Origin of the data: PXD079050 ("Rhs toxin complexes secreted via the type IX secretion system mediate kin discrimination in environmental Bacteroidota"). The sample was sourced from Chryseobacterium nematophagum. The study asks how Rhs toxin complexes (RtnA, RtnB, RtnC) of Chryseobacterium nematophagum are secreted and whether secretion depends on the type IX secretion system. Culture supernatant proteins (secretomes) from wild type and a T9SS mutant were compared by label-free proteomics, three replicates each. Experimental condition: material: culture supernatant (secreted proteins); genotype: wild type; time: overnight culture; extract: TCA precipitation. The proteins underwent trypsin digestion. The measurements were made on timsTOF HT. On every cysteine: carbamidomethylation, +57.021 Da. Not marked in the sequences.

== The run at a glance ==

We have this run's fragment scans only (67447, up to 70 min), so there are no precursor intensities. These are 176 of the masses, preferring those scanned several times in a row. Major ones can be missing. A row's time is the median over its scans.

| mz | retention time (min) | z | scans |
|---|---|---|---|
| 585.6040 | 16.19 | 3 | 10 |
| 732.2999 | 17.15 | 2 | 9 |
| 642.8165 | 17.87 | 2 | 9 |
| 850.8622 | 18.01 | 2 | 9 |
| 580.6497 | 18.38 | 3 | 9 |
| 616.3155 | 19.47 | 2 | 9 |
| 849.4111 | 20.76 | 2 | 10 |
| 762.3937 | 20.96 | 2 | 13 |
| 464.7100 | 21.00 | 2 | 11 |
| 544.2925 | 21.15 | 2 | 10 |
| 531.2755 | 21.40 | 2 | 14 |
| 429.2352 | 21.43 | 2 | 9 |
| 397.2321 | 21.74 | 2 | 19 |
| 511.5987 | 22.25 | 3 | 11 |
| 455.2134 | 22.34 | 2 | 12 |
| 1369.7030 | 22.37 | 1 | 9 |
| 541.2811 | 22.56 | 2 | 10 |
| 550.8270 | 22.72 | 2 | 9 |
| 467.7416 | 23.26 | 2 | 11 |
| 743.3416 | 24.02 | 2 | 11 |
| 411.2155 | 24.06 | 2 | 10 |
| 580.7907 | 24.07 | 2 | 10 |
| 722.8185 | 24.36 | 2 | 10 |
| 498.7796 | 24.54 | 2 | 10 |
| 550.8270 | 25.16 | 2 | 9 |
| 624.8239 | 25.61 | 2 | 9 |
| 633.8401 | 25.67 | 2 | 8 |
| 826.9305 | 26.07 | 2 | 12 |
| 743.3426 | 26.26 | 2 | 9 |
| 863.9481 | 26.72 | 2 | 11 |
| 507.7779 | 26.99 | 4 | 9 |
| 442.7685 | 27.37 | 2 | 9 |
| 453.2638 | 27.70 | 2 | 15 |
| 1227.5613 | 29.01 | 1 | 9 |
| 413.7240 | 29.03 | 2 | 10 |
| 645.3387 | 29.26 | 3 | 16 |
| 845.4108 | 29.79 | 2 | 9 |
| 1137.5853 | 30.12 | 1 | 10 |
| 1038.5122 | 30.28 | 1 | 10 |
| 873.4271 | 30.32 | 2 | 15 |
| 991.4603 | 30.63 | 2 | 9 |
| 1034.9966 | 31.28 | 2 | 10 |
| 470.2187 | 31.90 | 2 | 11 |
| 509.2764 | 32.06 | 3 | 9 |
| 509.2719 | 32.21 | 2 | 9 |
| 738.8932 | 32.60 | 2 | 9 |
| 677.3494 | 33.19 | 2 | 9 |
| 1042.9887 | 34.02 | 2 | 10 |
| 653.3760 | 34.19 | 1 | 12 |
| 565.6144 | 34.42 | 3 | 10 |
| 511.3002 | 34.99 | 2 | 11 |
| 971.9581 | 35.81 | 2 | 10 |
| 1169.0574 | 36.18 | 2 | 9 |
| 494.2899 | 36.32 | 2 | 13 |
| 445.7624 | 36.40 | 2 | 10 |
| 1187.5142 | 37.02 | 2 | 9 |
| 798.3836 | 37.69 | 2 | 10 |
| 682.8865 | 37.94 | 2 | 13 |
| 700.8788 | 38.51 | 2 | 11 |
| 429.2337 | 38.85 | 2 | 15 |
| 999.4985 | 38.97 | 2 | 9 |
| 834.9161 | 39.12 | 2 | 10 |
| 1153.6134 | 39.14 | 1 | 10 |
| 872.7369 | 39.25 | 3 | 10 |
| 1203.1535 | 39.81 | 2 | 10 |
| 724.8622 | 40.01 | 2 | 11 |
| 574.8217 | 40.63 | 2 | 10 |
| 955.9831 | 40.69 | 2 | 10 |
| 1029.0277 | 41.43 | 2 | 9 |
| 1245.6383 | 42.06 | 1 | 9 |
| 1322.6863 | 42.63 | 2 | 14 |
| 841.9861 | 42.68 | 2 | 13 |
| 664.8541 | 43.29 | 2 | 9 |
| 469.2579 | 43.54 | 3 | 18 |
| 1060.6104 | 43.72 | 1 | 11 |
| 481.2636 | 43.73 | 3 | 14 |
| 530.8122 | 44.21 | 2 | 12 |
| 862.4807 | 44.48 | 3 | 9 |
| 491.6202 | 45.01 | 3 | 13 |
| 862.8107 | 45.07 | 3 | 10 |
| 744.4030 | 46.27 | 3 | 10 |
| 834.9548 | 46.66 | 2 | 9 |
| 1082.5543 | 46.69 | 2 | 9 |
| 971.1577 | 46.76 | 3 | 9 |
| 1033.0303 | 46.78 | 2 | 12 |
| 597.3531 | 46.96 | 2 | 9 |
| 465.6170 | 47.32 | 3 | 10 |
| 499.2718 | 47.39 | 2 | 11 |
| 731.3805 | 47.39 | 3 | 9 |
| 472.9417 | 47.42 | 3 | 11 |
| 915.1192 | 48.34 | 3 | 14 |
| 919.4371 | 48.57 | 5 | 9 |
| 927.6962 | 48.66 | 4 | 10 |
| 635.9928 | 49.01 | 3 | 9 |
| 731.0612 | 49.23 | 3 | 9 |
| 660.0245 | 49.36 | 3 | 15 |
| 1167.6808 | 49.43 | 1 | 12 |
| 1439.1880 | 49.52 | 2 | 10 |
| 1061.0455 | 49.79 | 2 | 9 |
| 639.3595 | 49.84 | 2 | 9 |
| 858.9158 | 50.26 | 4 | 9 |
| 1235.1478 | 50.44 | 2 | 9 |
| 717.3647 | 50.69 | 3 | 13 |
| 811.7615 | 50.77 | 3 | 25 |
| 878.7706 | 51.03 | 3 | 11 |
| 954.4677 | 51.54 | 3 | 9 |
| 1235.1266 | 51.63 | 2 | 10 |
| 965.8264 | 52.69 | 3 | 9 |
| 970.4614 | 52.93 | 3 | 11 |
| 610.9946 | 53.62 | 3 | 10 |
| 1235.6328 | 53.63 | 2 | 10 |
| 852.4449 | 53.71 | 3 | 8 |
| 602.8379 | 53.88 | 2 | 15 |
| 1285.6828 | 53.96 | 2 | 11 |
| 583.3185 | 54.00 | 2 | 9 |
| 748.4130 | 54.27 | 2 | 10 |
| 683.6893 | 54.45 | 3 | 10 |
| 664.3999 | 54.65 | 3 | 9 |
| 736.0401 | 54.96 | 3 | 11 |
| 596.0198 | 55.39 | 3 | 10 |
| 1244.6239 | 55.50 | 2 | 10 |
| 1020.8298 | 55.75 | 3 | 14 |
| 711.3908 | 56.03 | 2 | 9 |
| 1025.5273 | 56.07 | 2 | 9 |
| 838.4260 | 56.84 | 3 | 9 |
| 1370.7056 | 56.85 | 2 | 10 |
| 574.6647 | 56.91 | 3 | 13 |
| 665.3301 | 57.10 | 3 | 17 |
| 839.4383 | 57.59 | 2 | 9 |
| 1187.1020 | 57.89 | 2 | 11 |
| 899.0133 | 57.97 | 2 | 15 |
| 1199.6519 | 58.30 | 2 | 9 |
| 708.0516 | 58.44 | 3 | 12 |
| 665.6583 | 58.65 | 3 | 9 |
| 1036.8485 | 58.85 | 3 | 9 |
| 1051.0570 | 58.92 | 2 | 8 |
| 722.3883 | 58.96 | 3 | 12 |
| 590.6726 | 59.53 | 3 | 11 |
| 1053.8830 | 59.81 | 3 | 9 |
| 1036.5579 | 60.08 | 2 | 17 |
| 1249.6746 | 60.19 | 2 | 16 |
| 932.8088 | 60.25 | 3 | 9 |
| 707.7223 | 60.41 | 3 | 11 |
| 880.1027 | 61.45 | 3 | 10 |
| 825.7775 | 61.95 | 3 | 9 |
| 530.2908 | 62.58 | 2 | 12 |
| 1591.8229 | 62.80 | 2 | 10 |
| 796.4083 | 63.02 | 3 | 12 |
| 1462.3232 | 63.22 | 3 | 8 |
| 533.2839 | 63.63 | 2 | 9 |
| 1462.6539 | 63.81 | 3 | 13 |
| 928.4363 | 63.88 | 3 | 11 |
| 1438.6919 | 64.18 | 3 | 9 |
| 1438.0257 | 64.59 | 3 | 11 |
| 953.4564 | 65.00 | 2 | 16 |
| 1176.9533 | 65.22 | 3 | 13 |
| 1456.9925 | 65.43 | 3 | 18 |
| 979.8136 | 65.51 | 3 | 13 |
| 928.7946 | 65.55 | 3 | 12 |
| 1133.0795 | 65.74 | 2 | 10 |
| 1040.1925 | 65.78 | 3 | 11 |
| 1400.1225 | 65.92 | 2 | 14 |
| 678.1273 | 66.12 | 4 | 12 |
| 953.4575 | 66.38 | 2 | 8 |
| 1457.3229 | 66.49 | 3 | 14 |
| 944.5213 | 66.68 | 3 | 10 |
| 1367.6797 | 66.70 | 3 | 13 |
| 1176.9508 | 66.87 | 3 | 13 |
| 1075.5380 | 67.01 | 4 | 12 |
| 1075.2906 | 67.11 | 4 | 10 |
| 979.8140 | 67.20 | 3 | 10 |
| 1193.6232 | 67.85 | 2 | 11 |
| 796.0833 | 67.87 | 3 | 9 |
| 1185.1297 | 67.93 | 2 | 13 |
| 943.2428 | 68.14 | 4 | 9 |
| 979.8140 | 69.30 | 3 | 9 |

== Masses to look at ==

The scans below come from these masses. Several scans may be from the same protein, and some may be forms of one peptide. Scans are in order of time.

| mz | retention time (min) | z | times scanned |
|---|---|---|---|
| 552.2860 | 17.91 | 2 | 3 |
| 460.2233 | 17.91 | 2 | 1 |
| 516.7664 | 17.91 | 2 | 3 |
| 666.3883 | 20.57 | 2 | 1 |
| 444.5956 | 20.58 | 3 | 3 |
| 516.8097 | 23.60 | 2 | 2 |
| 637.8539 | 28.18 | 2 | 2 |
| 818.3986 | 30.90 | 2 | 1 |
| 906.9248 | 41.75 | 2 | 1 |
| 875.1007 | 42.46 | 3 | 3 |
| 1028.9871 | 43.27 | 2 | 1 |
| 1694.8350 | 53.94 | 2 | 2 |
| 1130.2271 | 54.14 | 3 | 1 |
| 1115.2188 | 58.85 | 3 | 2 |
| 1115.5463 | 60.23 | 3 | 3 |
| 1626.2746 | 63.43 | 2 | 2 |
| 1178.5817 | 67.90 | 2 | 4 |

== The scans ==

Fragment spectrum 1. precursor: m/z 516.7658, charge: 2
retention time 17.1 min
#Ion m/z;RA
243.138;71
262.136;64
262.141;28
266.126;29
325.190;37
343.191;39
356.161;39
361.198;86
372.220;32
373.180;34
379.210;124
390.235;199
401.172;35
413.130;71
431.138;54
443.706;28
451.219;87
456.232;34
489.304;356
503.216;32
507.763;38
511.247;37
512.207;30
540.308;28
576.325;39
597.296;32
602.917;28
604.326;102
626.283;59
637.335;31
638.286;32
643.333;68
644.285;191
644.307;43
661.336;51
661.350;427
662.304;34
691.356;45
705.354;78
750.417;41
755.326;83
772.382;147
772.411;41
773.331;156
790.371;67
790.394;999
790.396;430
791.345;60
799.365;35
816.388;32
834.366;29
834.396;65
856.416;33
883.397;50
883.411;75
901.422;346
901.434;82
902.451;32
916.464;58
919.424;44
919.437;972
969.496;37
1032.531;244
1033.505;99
Annotation: 262.141 is y_2, 390.235 is y_3, 489.304 is y_4, 604.326 is y_5, 661.350 is y_6, 790.394 is y_7, 919.437 is y_8, 243.138 is b_2, 443.706 is b_8++, 372.220 is y_3-H2O, 643.333 is y_6-H2O, 772.382 is y_7-H2O, 901.422 is y_8-H2O, 451.219 is y_8-H2O++, 507.763 is precursor-H2O++, 431.138 is internal-EEGD
ID: IEEGDVKDK
Estimated probability: 0.99
Other contenders: none in contention

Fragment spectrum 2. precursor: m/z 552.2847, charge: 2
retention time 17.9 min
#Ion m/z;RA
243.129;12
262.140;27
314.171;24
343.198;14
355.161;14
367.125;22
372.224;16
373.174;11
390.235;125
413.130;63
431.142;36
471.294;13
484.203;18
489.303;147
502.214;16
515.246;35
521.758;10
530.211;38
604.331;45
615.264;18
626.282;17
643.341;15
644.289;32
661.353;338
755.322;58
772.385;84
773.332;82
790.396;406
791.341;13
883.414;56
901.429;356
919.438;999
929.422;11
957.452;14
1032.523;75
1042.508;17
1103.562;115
Against scan 1, this peptide measures about 71.04 Da heavier. Recurring here: that scan's y_2, y_3, y_4, y_5, y_6, y_7 and y_8. Moved by the same mass: that scan's b_2 to 314.171 (b_3 here).
Annotation: 262.140 is y_2, 390.235 is y_3, 489.303 is y_4, 604.331 is y_5, 661.353 is y_6, 790.396 is y_7, 919.438 is y_8, 1032.523 is y_9, 314.171 is b_3, 615.264 is b_6, 957.452 is b_9, 372.224 is y_3-H2O, 471.294 is y_4-H2O, 643.341 is y_6-H2O, 772.385 is y_7-H2O, 901.429 is y_8-H2O, 1103.562 is precursor, 343.198 is internal-DVK, 431.142 is internal-EEGD
ID: AIEEGDVKDK
Estimated probability: 0.99
Other contenders: none in contention

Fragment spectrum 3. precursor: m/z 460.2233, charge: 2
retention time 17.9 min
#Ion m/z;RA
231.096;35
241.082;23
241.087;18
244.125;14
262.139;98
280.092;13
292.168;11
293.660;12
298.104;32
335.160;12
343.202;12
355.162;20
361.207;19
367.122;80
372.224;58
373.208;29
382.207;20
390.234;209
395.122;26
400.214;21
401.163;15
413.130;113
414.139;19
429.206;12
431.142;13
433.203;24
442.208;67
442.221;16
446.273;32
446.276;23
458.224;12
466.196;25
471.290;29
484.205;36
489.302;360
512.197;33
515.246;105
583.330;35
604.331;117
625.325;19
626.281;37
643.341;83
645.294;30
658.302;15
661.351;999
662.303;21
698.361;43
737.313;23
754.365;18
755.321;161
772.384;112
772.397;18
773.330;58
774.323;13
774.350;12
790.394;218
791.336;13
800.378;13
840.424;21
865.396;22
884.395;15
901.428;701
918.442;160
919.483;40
Compared with scan 1, this peptide measures about 113.09 Da lighter. Recurring here: that scan's y_2, y_3, y_4, y_5, y_6 and y_7.
Annotation: 262.139 is y_2, 390.234 is y_3, 489.302 is y_4, 604.331 is y_5, 661.351 is y_6, 790.394 is y_7, 431.142 is b_4, 658.302 is b_6, 773.330 is b_7, 372.224 is y_3-H2O, 373.208 is y_3-NH3, 471.290 is y_4-H2O, 293.660 is y_5-H2O++, 643.341 is y_6-H2O, 772.384 is y_7-H2O, 241.082 is b_2-H2O, 298.104 is b_3-H2O, 413.130 is b_4-H2O, 512.197 is b_5-H2O, 755.321 is b_7-H2O, 231.096 is a_2, 401.163 is internal-EGDV, 458.224 is internal-DVKD
ID: EEGDVKDK
Estimated probability: 0.99
Other contenders: none in contention

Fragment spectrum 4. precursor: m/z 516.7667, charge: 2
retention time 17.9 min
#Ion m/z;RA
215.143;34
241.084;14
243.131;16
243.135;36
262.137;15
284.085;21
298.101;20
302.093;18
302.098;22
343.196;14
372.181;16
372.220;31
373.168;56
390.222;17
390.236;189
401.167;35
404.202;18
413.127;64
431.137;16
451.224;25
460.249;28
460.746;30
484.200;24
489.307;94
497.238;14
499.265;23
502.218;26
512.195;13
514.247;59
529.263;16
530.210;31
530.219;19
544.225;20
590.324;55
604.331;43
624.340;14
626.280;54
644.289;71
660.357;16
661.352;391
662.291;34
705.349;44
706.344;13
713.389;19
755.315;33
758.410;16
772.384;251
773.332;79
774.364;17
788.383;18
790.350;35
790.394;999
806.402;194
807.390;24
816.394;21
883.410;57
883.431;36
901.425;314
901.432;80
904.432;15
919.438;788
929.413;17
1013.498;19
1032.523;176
The same precursor as scan 1. Shared peaks include scan 1's b_2, y_2, y_3, y_4, y_5, y_6, y_7 and y_8.
Annotation: 262.137 is y_2, 390.236 is y_3, 489.307 is y_4, 604.331 is y_5, 661.352 is y_6, 790.394 is y_7, 919.438 is y_8, 243.135 is b_2, 372.181 is b_3, 544.225 is b_5, 372.220 is y_3-H2O, 772.384 is y_7-H2O, 901.425 is y_8-H2O, 451.224 is y_8-H2O++, 215.143 is a_2, 1032.523 is precursor, 302.098 is internal-EGD, 343.196 is internal-DVK, 401.167 is internal-EGDV
ID: IEEGDVKDK
Estimated probability: 0.99
Other contenders: none in contention

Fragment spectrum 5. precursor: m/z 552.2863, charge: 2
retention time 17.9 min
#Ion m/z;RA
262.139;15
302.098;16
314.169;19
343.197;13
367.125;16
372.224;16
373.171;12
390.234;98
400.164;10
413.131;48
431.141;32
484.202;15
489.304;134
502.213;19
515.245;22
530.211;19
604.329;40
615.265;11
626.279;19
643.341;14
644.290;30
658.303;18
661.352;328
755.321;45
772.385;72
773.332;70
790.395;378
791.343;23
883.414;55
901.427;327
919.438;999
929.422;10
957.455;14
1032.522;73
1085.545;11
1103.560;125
Same precursor as scan 2 and at about the same time. Shared peaks include that scan's y_2, y_3, y_4, y_5, y_6, y_7, y_8 and y_9.
Annotation: 262.139 is y_2, 390.234 is y_3, 489.304 is y_4, 604.329 is y_5, 661.352 is y_6, 790.395 is y_7, 919.438 is y_8, 1032.522 is y_9, 314.169 is b_3, 615.265 is b_6, 957.455 is b_9, 372.224 is y_3-H2O, 643.341 is y_6-H2O, 772.385 is y_7-H2O, 901.427 is y_8-H2O, 1103.560 is precursor, 302.098 is internal-EGD, 343.197 is internal-DVK, 431.141 is internal-EEGD
ID: AIEEGDVKDK
Estimated probability: 0.99
Other contenders: none in contention

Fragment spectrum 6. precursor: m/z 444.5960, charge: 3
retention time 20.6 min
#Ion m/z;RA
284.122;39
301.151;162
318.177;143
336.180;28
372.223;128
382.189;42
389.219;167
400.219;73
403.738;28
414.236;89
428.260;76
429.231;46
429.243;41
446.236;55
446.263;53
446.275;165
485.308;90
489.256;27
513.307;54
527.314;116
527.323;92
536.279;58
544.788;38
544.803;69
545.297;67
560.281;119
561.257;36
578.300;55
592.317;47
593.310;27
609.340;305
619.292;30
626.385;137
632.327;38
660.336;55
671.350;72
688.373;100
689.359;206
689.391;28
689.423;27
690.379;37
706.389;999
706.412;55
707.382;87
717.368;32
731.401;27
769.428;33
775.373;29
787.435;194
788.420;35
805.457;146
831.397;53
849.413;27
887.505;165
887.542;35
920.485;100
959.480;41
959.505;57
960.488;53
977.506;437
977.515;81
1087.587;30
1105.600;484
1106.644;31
Annotation: 318.177 is y_3, 446.275 is y_4, 609.340 is y_5, 706.389 is y_6, 805.457 is y_7, 920.485 is y_8, 977.506 is y_9, 489.256 is y_9++, 1105.600 is y_10, 527.323 is b_5, 626.385 is b_6, 301.151 is y_3-NH3, 428.260 is y_4-H2O, 429.243 is y_4-NH3, 592.317 is y_5-NH3, 689.359 is y_6-NH3, 788.420 is y_7-NH3, 959.505 is y_9-H2O, 960.488 is y_9-NH3, 1087.587 is y_10-H2O, 544.788 is y_10-NH3++, 706.412 is b_7-NH3, 527.314 is b_10-H2O++, 389.219 is internal-PYK, 400.219 is internal-KGDV, 414.236 is internal-IKGD, 560.281 is internal-PYKGN
ID: LIKGDVPYKGNK
Estimated probability: 0.99
Other contenders: none in contention

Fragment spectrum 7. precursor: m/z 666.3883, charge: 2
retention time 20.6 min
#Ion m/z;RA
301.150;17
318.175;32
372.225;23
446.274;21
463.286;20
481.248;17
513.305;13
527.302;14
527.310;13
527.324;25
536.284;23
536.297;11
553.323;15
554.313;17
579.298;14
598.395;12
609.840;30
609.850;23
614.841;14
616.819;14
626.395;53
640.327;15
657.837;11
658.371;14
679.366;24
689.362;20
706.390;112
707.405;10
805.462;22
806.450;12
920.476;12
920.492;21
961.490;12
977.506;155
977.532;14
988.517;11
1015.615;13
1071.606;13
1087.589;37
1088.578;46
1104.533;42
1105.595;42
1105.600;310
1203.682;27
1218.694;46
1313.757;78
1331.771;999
Same neutral mass as scan 6, in a different charge state and at about the same time. Shared peaks include that scan's b_6, y_3, y_4, y_6, y_7, y_8, y_9 and y_10.
Annotation: 318.175 is y_3, 446.274 is y_4, 706.390 is y_6, 805.462 is y_7, 920.476 is y_8, 977.506 is y_9, 1105.600 is y_10, 1218.694 is y_11, 609.850 is y_11++, 527.324 is b_5, 626.395 is b_6, 1071.606 is b_10, 301.150 is y_3-NH3, 689.362 is y_6-NH3, 1087.589 is y_10-H2O, 1088.578 is y_10-NH3, 527.310 is b_10-H2O++, 598.395 is a_6, 1331.771 is precursor
ID: LIKGDVPYKGNK
Estimated probability: 0.99
Other contenders: none in contention

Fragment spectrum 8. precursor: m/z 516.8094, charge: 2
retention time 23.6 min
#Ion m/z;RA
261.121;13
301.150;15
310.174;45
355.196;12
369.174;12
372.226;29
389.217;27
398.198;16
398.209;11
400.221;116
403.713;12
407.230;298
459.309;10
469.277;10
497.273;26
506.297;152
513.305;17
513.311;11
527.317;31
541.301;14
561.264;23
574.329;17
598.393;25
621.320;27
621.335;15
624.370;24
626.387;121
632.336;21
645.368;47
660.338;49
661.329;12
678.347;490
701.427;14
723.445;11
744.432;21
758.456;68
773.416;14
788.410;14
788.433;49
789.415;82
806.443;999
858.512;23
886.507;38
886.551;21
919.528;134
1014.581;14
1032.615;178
Against scan 7, this peptide measures about 299.16 Da lighter. The peaks in common include scan 7's b_5 and b_6. Moved by the same mass: that scan's y_6 to 407.230 (y_3 here), y_7 to 506.297 (y_4 here), y_8 to 621.320 (y_5 here), y_9 to 678.347 (y_6 here), y_10 to 806.443 (y_7 here).
Annotation: 310.174 is y_2, 407.230 is y_3, 506.297 is y_4, 621.320 is y_5, 678.347 is y_6, 806.443 is y_7, 919.528 is y_8, 527.317 is b_5, 626.387 is b_6, 723.445 is b_7, 886.507 is b_8, 389.217 is y_3-H2O, 660.338 is y_6-H2O, 661.329 is y_6-NH3, 788.433 is y_7-H2O, 789.415 is y_7-NH3, 598.393 is a_6, 858.512 is a_8, 1032.615 is precursor, 301.150 is internal-KGD, 400.221 is internal-KGDV
ID: LIKGDVPYK
Estimated probability: 0.99
Other contenders: none in contention

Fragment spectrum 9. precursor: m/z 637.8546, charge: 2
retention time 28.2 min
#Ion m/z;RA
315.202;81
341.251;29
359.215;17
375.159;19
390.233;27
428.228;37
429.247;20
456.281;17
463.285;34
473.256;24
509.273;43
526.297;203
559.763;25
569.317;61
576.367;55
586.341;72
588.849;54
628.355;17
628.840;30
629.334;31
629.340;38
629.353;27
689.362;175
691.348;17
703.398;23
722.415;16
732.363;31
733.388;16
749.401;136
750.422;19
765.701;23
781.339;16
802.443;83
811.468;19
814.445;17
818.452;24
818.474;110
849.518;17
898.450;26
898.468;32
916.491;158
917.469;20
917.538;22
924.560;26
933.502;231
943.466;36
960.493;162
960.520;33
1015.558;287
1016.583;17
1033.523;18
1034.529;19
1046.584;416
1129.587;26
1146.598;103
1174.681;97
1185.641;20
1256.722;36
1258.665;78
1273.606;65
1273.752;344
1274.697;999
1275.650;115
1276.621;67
Annotation: 315.202 is y_3, 429.247 is y_4, 526.297 is y_5, 689.362 is y_6, 802.443 is y_7, 916.491 is y_8, 1015.558 is y_9, 1146.598 is y_10, 359.215 is b_3, 473.256 is b_4, 586.341 is b_5, 749.401 is b_6, 960.493 is b_8, 509.273 is y_5-NH3, 1129.587 is y_10-NH3, 569.317 is b_5-NH3, 732.363 is b_6-NH3, 943.466 is b_8-NH3, 628.840 is precursor-H2O++, 629.334 is precursor-NH3++, 1274.697 is precursor, 629.340 is precursor-H2O++ 13C
ID: KMVNIYPNPAK
Estimated probability: 0.99
Other contenders: none in contention

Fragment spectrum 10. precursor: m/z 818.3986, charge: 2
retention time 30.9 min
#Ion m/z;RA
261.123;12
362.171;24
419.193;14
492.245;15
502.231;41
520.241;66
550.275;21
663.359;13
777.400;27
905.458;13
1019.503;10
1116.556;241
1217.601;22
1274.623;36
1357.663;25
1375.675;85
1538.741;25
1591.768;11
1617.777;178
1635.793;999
Annotation: 550.275 is y_4, 663.359 is y_5, 777.400 is y_6, 905.458 is y_7, 1019.503 is y_8, 1116.556 is y_9, 1217.601 is y_10, 1274.623 is y_11, 1375.675 is y_12, 1538.741 is y_13, 261.123 is b_2, 362.171 is b_3, 419.193 is b_4, 520.241 is b_5, 1357.663 is y_12-H2O, 502.231 is b_5-H2O, 492.245 is a_5, 1635.793 is precursor
ID: PYTGTPNQNLNNFR
Estimated probability: 0.99
Other contenders: none in contention

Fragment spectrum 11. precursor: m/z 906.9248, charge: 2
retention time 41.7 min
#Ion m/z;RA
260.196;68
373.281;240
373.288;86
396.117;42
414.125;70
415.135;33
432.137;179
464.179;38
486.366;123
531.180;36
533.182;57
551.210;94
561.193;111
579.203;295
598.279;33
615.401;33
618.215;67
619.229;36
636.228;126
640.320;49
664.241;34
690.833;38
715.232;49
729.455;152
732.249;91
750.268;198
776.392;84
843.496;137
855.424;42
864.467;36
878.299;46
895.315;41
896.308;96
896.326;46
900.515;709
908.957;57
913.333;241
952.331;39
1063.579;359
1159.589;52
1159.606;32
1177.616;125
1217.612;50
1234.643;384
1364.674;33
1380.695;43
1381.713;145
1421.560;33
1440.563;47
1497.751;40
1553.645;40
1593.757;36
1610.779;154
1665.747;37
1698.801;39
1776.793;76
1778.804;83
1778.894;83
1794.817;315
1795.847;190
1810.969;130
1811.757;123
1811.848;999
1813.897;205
Annotation: 260.196 is y_2, 373.281 is y_3, 486.366 is y_4, 615.401 is y_5, 729.455 is y_6, 843.496 is y_7, 900.515 is y_8, 1063.579 is y_9, 1177.616 is y_10, 1234.643 is y_11, 1381.713 is y_12, 1610.779 is y_15, 432.137 is b_5, 579.203 is b_6, 636.228 is b_7, 750.268 is b_8, 913.333 is b_9, 1440.563 is b_14, 1553.645 is b_15, 1159.606 is y_10-H2O, 1217.612 is y_11-NH3, 1364.674 is y_12-NH3, 1593.757 is y_15-NH3, 414.125 is b_5-H2O, 561.193 is b_6-H2O, 618.215 is b_7-H2O, 732.249 is b_8-H2O, 895.315 is b_9-H2O, 896.308 is b_9-NH3, 952.331 is b_10-H2O, 551.210 is a_6, 896.326 is b_9-H2O 13C
ID: DSGGDFGNYGNNEILIK
Estimated probability: 0.99
Other contenders: none in contention

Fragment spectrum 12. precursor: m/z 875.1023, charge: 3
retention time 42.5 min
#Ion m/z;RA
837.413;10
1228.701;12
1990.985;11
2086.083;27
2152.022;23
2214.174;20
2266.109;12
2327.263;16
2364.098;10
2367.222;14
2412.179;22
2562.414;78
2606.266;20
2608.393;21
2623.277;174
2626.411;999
Annotation: -
ID: no reliable match

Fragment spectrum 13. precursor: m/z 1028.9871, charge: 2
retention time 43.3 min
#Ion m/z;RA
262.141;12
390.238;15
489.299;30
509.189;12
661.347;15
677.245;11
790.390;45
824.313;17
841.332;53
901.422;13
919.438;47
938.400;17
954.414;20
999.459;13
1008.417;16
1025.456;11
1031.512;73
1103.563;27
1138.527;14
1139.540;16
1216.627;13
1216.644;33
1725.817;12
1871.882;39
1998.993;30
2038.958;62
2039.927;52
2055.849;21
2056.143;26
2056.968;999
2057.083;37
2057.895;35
Compared with scan 5, this peptide measures about 953.40 Da heavier. Recurring here: scan 5's y_2, y_3, y_4, y_6, y_7 and y_8.
Annotation: 262.141 is y_2, 390.238 is y_3, 489.299 is y_4, 661.347 is y_6, 790.390 is y_7, 919.438 is y_8, 1103.563 is y_10, 1216.644 is y_11, 1871.882 is y_16, 841.332 is b_7, 954.414 is b_8, 1025.456 is b_9, 1138.527 is b_10, 901.422 is y_8-H2O, 677.245 is b_6-NH3, 824.313 is b_7-NH3, 1008.417 is b_9-NH3, 2056.968 is precursor, 1139.540 is b_10 13C
ID: ANFSCNFLAIEEGDVKDK
Estimated probability: 0.99
Other contenders: none in contention

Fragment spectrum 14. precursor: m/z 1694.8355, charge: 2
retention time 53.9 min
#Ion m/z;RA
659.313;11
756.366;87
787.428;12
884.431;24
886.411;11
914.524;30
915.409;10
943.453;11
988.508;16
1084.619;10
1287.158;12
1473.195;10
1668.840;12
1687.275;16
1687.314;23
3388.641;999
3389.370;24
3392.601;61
Annotation: 659.313 is y_5, 756.366 is y_6, 884.431 is y_7, 914.524 is b_9, 3388.641 is precursor
ID: LTTIDGTLVSVGNTNSPNFNMTNLQPGTYYR
Estimated probability: 0.60
Other contenders: none in contention

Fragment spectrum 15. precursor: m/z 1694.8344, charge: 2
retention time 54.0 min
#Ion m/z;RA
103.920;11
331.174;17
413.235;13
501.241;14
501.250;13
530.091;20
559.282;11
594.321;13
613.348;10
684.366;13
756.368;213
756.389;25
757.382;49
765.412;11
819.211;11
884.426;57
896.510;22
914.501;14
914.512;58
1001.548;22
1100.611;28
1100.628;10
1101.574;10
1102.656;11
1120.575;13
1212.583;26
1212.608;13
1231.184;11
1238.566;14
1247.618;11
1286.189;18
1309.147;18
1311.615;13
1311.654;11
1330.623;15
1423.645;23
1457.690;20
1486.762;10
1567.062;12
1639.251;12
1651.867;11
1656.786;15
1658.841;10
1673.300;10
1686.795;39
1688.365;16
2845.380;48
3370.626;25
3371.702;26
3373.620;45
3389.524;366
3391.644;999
Annotation: 501.250 is y_3, 756.368 is y_6, 884.426 is y_7, 1212.608 is y_10, 1457.690 is y_12, 2845.380 is y_26, 914.512 is b_9, 1001.548 is b_10, 1100.628 is b_11, 1486.762 is b_15, 684.366 is b_7-H2O, 896.510 is b_9-H2O
ID: LTTIDGTLVSVGNTNSPNFNMTNLQPGTYYR
Estimated probability: 0.90
Other contenders: none in contention

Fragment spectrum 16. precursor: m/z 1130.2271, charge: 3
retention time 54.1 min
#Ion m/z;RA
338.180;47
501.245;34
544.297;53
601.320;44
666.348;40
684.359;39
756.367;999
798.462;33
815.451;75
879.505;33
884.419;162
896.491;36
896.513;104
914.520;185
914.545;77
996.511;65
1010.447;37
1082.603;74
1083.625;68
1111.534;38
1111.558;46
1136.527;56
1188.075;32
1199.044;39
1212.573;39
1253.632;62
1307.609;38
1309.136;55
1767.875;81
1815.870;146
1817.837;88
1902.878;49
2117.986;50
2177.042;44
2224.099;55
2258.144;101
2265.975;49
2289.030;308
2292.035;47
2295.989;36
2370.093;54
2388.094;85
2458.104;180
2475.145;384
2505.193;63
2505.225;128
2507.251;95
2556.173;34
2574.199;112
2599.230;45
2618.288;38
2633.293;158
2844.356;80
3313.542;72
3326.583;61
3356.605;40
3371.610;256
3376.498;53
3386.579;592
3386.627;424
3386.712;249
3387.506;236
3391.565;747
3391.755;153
The same neutral mass as scan 15, at another charge and at about the same time. The peaks in common include that scan's b_9, y_3, y_6 and y_7.
Annotation: 338.180 is y_2, 501.245 is y_3, 756.367 is y_6, 884.419 is y_7, 1111.558 is y_9, 1815.870 is y_15, 1902.878 is y_16, 2117.986 is y_18, 2289.030 is y_20, 2388.094 is y_21, 2475.145 is y_22, 2574.199 is y_23, 544.297 is b_5, 601.320 is b_6, 815.451 is b_8, 914.520 is b_9, 2177.042 is b_21, 2505.225 is b_24, 2633.293 is b_25, 2370.093 is y_21-H2O, 2458.104 is y_22-NH3, 2556.173 is y_23-H2O, 684.359 is b_7-H2O, 896.513 is b_9-H2O, 1082.603 is b_11-H2O, 1767.875 is b_18-NH3
ID: LTTIDGTLVSVGNTNSPNFNMTNLQPGTYYR
Estimated probability: 0.99
Other contenders: none in contention

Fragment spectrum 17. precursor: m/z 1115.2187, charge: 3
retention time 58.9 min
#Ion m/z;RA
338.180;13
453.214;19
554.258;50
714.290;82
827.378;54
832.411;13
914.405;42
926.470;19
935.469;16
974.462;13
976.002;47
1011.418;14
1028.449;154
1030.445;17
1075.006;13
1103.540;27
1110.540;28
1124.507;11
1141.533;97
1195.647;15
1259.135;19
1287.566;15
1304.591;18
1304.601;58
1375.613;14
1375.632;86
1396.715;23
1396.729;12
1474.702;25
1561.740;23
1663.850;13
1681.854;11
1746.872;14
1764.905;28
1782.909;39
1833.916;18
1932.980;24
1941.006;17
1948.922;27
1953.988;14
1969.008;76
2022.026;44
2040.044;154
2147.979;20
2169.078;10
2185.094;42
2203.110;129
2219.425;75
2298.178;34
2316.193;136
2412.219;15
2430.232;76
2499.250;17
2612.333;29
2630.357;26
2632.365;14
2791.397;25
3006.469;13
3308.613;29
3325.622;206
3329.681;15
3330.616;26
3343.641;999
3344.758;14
Annotation: 338.180 is y_2, 453.214 is y_3, 554.258 is y_4, 714.290 is y_5, 827.378 is y_6, 914.405 is y_7, 1028.449 is y_8, 1141.533 is y_9, 1304.591 is y_10, 1375.632 is y_11, 1474.702 is y_12, 1561.740 is y_13, 974.462 is y_17++, 1075.006 is y_19++, 1195.647 is b_11, 1396.715 is b_13, 1681.854 is b_16, 1782.909 is b_17, 935.469 is b_18++, 1969.008 is b_19, 2040.044 is b_20, 2203.110 is b_21, 2316.193 is b_22, 2430.232 is b_23, 1259.135 is b_24++, 2630.357 is b_25, 3006.469 is b_28, 1011.418 is y_8-NH3, 1124.507 is y_9-NH3, 1287.566 is y_10-NH3, 1663.850 is b_16-H2O, 1764.905 is b_17-H2O, 926.470 is b_18-H2O++, 976.002 is b_19-H2O++, 2022.026 is b_20-H2O, 2185.094 is b_21-H2O, 2298.178 is b_22-H2O, 2412.219 is b_23-H2O, 2499.250 is b_24-H2O, 2612.333 is b_25-H2O, 1941.006 is a_19, 3343.641 is precursor
ID: LTFNGDLAHLINSPSTTSVAYLNSLCTDYR
Estimated probability: 0.99
Other contenders: none in contention

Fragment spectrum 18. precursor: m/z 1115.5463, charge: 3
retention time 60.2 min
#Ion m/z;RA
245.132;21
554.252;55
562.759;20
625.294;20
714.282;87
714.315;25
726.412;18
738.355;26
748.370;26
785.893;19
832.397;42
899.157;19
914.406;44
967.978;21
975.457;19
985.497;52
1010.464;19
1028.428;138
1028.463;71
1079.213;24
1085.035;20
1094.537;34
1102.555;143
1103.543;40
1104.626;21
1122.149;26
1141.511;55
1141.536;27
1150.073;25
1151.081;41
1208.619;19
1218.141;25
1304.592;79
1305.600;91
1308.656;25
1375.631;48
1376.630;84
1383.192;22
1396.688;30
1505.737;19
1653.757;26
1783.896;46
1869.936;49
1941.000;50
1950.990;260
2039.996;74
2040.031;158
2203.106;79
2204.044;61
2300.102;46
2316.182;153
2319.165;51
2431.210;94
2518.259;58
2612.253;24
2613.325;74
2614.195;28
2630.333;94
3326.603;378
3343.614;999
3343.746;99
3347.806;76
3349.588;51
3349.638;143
Annotation: 554.252 is y_4, 714.282 is y_5, 914.406 is y_7, 1028.463 is y_8, 1141.536 is y_9, 1304.592 is y_10, 1375.631 is y_11, 1783.896 is b_17, 985.497 is b_19++, 2204.044 is b_21, 1102.555 is b_21++, 2431.210 is b_23, 2518.259 is b_24, 562.759 is y_9-NH3++, 2300.102 is b_22-NH3, 1150.073 is b_22-H2O++, 2613.325 is b_25-H2O, 1305.600 is y_10 13C
ID: LTFN[+0.9840]GDLAHLINSPSTTSVAYLNSLCTDYR
Estimated probability: 0.50
Other contenders: LTFNGDLAHLIN[+0.9840]SPSTTSVAYLNSLCTDYR (0.15); LTFNGDLAHLINSPSTTSVAYLNSLCTDYR as its M+1 isotope (0.05)

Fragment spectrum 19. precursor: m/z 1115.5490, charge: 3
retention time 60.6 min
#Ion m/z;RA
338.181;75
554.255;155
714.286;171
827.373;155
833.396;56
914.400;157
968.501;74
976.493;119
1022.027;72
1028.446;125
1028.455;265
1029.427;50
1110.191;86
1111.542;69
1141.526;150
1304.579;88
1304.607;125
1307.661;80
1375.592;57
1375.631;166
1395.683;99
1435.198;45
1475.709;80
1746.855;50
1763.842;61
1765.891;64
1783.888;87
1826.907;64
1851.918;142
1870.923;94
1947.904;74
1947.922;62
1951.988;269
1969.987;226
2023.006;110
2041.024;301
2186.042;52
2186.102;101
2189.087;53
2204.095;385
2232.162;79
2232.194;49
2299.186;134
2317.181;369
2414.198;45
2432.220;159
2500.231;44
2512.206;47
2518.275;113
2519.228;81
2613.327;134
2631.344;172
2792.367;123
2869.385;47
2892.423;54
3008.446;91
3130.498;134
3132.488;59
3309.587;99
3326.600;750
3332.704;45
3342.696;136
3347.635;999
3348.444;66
Against scan 17, the neutral mass is about 0.99 Da heavier. Shared peaks include that scan's y_4, y_5, y_6, y_7, y_8, y_9, y_10 and y_11. Moved by the same mass: scan 17's b_17 to 1783.888, b_19 to 1969.987, b_20 to 2041.024, b_21 to 2204.095, b_22 to 2317.181.
Annotation: 338.181 is y_2, 554.255 is y_4, 714.286 is y_5, 827.373 is y_6, 914.400 is y_7, 1028.446 is y_8, 1141.526 is y_9, 1304.607 is y_10, 1375.631 is y_11, 1763.842 is y_15, 1947.904 is y_17, 2512.206 is y_22, 3130.498 is y_28, 833.396 is b_8, 1783.888 is b_17, 1870.923 is b_18, 1969.987 is b_19, 2041.024 is b_20, 2204.095 is b_21, 2317.181 is b_22, 2518.275 is b_24, 2631.344 is b_25, 2892.423 is b_27, 1765.891 is b_17-H2O, 1951.988 is b_19-H2O, 976.493 is b_19-H2O++, 2023.006 is b_20-H2O, 2186.102 is b_21-H2O, 2299.186 is b_22-H2O, 2414.198 is b_23-NH3, 2500.231 is b_24-H2O, 2613.327 is b_25-H2O, 1307.661 is b_25-NH3++
ID: LTFN[+0.9840]GDLAHLINSPSTTSVAYLNSLCTDYR
Estimated probability: 0.70
Other contenders: LTFNGDLAHLIN[+0.9840]SPSTTSVAYLNSLCTDYR (0.20)
The site of the modification is ambiguous.

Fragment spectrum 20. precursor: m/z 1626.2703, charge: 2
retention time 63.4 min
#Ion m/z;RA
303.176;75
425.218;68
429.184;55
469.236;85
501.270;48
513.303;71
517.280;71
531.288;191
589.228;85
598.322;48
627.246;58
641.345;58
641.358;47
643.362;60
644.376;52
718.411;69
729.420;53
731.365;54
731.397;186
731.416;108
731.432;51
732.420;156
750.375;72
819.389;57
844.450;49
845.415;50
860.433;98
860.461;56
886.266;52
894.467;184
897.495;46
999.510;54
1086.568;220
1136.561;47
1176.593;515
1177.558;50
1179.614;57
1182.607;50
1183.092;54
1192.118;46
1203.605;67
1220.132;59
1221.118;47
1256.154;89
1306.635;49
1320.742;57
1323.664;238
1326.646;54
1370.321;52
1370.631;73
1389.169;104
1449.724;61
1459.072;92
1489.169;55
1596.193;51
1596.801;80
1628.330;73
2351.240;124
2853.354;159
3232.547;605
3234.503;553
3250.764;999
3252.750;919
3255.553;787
Annotation: -
ID: unknown

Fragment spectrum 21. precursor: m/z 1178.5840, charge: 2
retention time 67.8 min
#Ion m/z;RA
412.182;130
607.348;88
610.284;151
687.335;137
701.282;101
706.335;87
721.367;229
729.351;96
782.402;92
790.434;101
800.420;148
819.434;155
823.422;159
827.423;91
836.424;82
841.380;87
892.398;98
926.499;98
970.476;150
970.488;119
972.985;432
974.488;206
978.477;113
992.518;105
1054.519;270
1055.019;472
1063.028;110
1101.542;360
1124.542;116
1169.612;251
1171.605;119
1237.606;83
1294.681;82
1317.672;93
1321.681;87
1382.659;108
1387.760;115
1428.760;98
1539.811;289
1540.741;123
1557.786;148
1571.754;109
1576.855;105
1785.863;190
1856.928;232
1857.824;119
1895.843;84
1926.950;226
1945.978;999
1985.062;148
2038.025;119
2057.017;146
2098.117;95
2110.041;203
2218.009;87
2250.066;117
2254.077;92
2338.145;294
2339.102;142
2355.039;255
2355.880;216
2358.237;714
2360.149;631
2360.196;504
Annotation: 607.348 is y_5, 823.422 is y_7, 970.488 is y_8, 1101.542 is y_9, 1428.760 is y_12, 972.985 is y_18++, 1054.519 is y_19++, 412.182 is b_3, 610.284 is b_5, 841.380 is b_8, 1926.950 is y_18-H2O, 1124.542 is b_11-H2O, 1237.606 is b_12-H2O, 1055.019 is y_19++ 13C
ID: TFYPTSGSSLTLMFTDFALEK
Estimated probability: 0.90
Other contenders: none in contention

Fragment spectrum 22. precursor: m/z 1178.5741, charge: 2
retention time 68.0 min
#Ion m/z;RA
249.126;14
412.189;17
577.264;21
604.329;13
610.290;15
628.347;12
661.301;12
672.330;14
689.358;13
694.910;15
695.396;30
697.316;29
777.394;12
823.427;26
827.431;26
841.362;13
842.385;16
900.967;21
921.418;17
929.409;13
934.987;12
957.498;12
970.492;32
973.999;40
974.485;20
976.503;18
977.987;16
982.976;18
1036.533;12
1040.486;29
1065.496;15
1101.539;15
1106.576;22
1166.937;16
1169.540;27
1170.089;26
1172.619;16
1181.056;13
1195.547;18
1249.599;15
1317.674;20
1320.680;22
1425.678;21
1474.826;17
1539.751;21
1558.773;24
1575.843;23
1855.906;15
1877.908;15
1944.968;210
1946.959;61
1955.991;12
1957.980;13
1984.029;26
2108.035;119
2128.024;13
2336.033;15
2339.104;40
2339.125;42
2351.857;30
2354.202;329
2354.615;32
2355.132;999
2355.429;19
Same precursor as scan 21 and at about the same time. The peaks in common include that scan's b_3, b_5, b_8, y_7, y_8 and y_9.
Annotation: 823.427 is y_7, 970.492 is y_8, 1101.539 is y_9, 1944.968 is y_18, 2108.035 is y_19, 249.126 is b_2, 412.189 is b_3, 610.290 is b_5, 697.316 is b_6, 841.362 is b_8
ID: TFYPTSGSSLTLMFTDFALEK
Estimated probability: 0.90
Other contenders: none in contention

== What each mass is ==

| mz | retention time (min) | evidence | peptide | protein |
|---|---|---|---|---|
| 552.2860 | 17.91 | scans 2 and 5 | AIEEGDVKDK | T9SS C-terminal target domain-containing protein (A0A3M7L6U2) |
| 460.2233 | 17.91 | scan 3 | EEGDVKDK | T9SS C-terminal target domain-containing protein (A0A3M7L6U2) |
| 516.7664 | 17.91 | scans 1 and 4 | IEEGDVKDK | T9SS C-terminal target domain-containing protein (A0A3M7L6U2) |
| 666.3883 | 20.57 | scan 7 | LIKGDVPYKGNK | T9SS C-terminal target domain-containing protein (A0A3M7L6U2) |
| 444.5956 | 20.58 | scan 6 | LIKGDVPYKGNK | T9SS C-terminal target domain-containing protein (A0A3M7L6U2) |
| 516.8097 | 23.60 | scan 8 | LIKGDVPYK | T9SS C-terminal target domain-containing protein (A0A3M7L6U2) |
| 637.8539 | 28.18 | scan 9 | KMVNIYPNPAK | T9SS C-terminal target domain-containing protein (A0A3M7L6U2) |
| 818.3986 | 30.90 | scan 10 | PYTGTPNQNLNNFR | T9SS C-terminal target domain-containing protein (A0A3M7L6U2) |
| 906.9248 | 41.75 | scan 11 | DSGGDFGNYGNNEILIK | T9SS C-terminal target domain-containing protein (A0A3M7L6U2) |
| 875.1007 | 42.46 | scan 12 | unassigned | - |
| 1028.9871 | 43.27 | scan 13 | ANFSCNFLAIEEGDVKDK | T9SS C-terminal target domain-containing protein (A0A3M7L6U2) |
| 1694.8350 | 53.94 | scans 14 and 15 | LTTIDGTLVSVGNTNSPNFNMTNLQPGTYYR | T9SS C-terminal target domain-containing protein (A0A3M7L6U2) |
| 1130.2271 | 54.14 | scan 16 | LTTIDGTLVSVGNTNSPNFNMTNLQPGTYYR | T9SS C-terminal target domain-containing protein (A0A3M7L6U2) |
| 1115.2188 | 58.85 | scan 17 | LTFNGDLAHLINSPSTTSVAYLNSLCTDYR | T9SS C-terminal target domain-containing protein (A0A3M7L6U2) |
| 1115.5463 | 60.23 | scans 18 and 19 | LTFN[+0.9840]GDLAHLINSPSTTSVAYLNSLCTDYR (site uncertain) | T9SS C-terminal target domain-containing protein (A0A3M7L6U2) |
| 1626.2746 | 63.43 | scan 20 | unassigned | - |
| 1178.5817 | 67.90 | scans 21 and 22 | TFYPTSGSSLTLMFTDFALEK | T9SS C-terminal target domain-containing protein (A0A3M7L6U2) |

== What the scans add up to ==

- Scans 1, 2, 3, 4, 5, 6, 7, 8, 9, 10, 11, 13, 15, 16, 17, 19, 21 and 22: 12 peptides of T9SS C-terminal target domain-containing protein (D1632_11810, A0A3M7L6U2). These scans cover residues 276-289, 293-322, 470-500, 533-570, 629-656 and 679-690 of its 721 residues. Scans 14 and 18 may belong here too.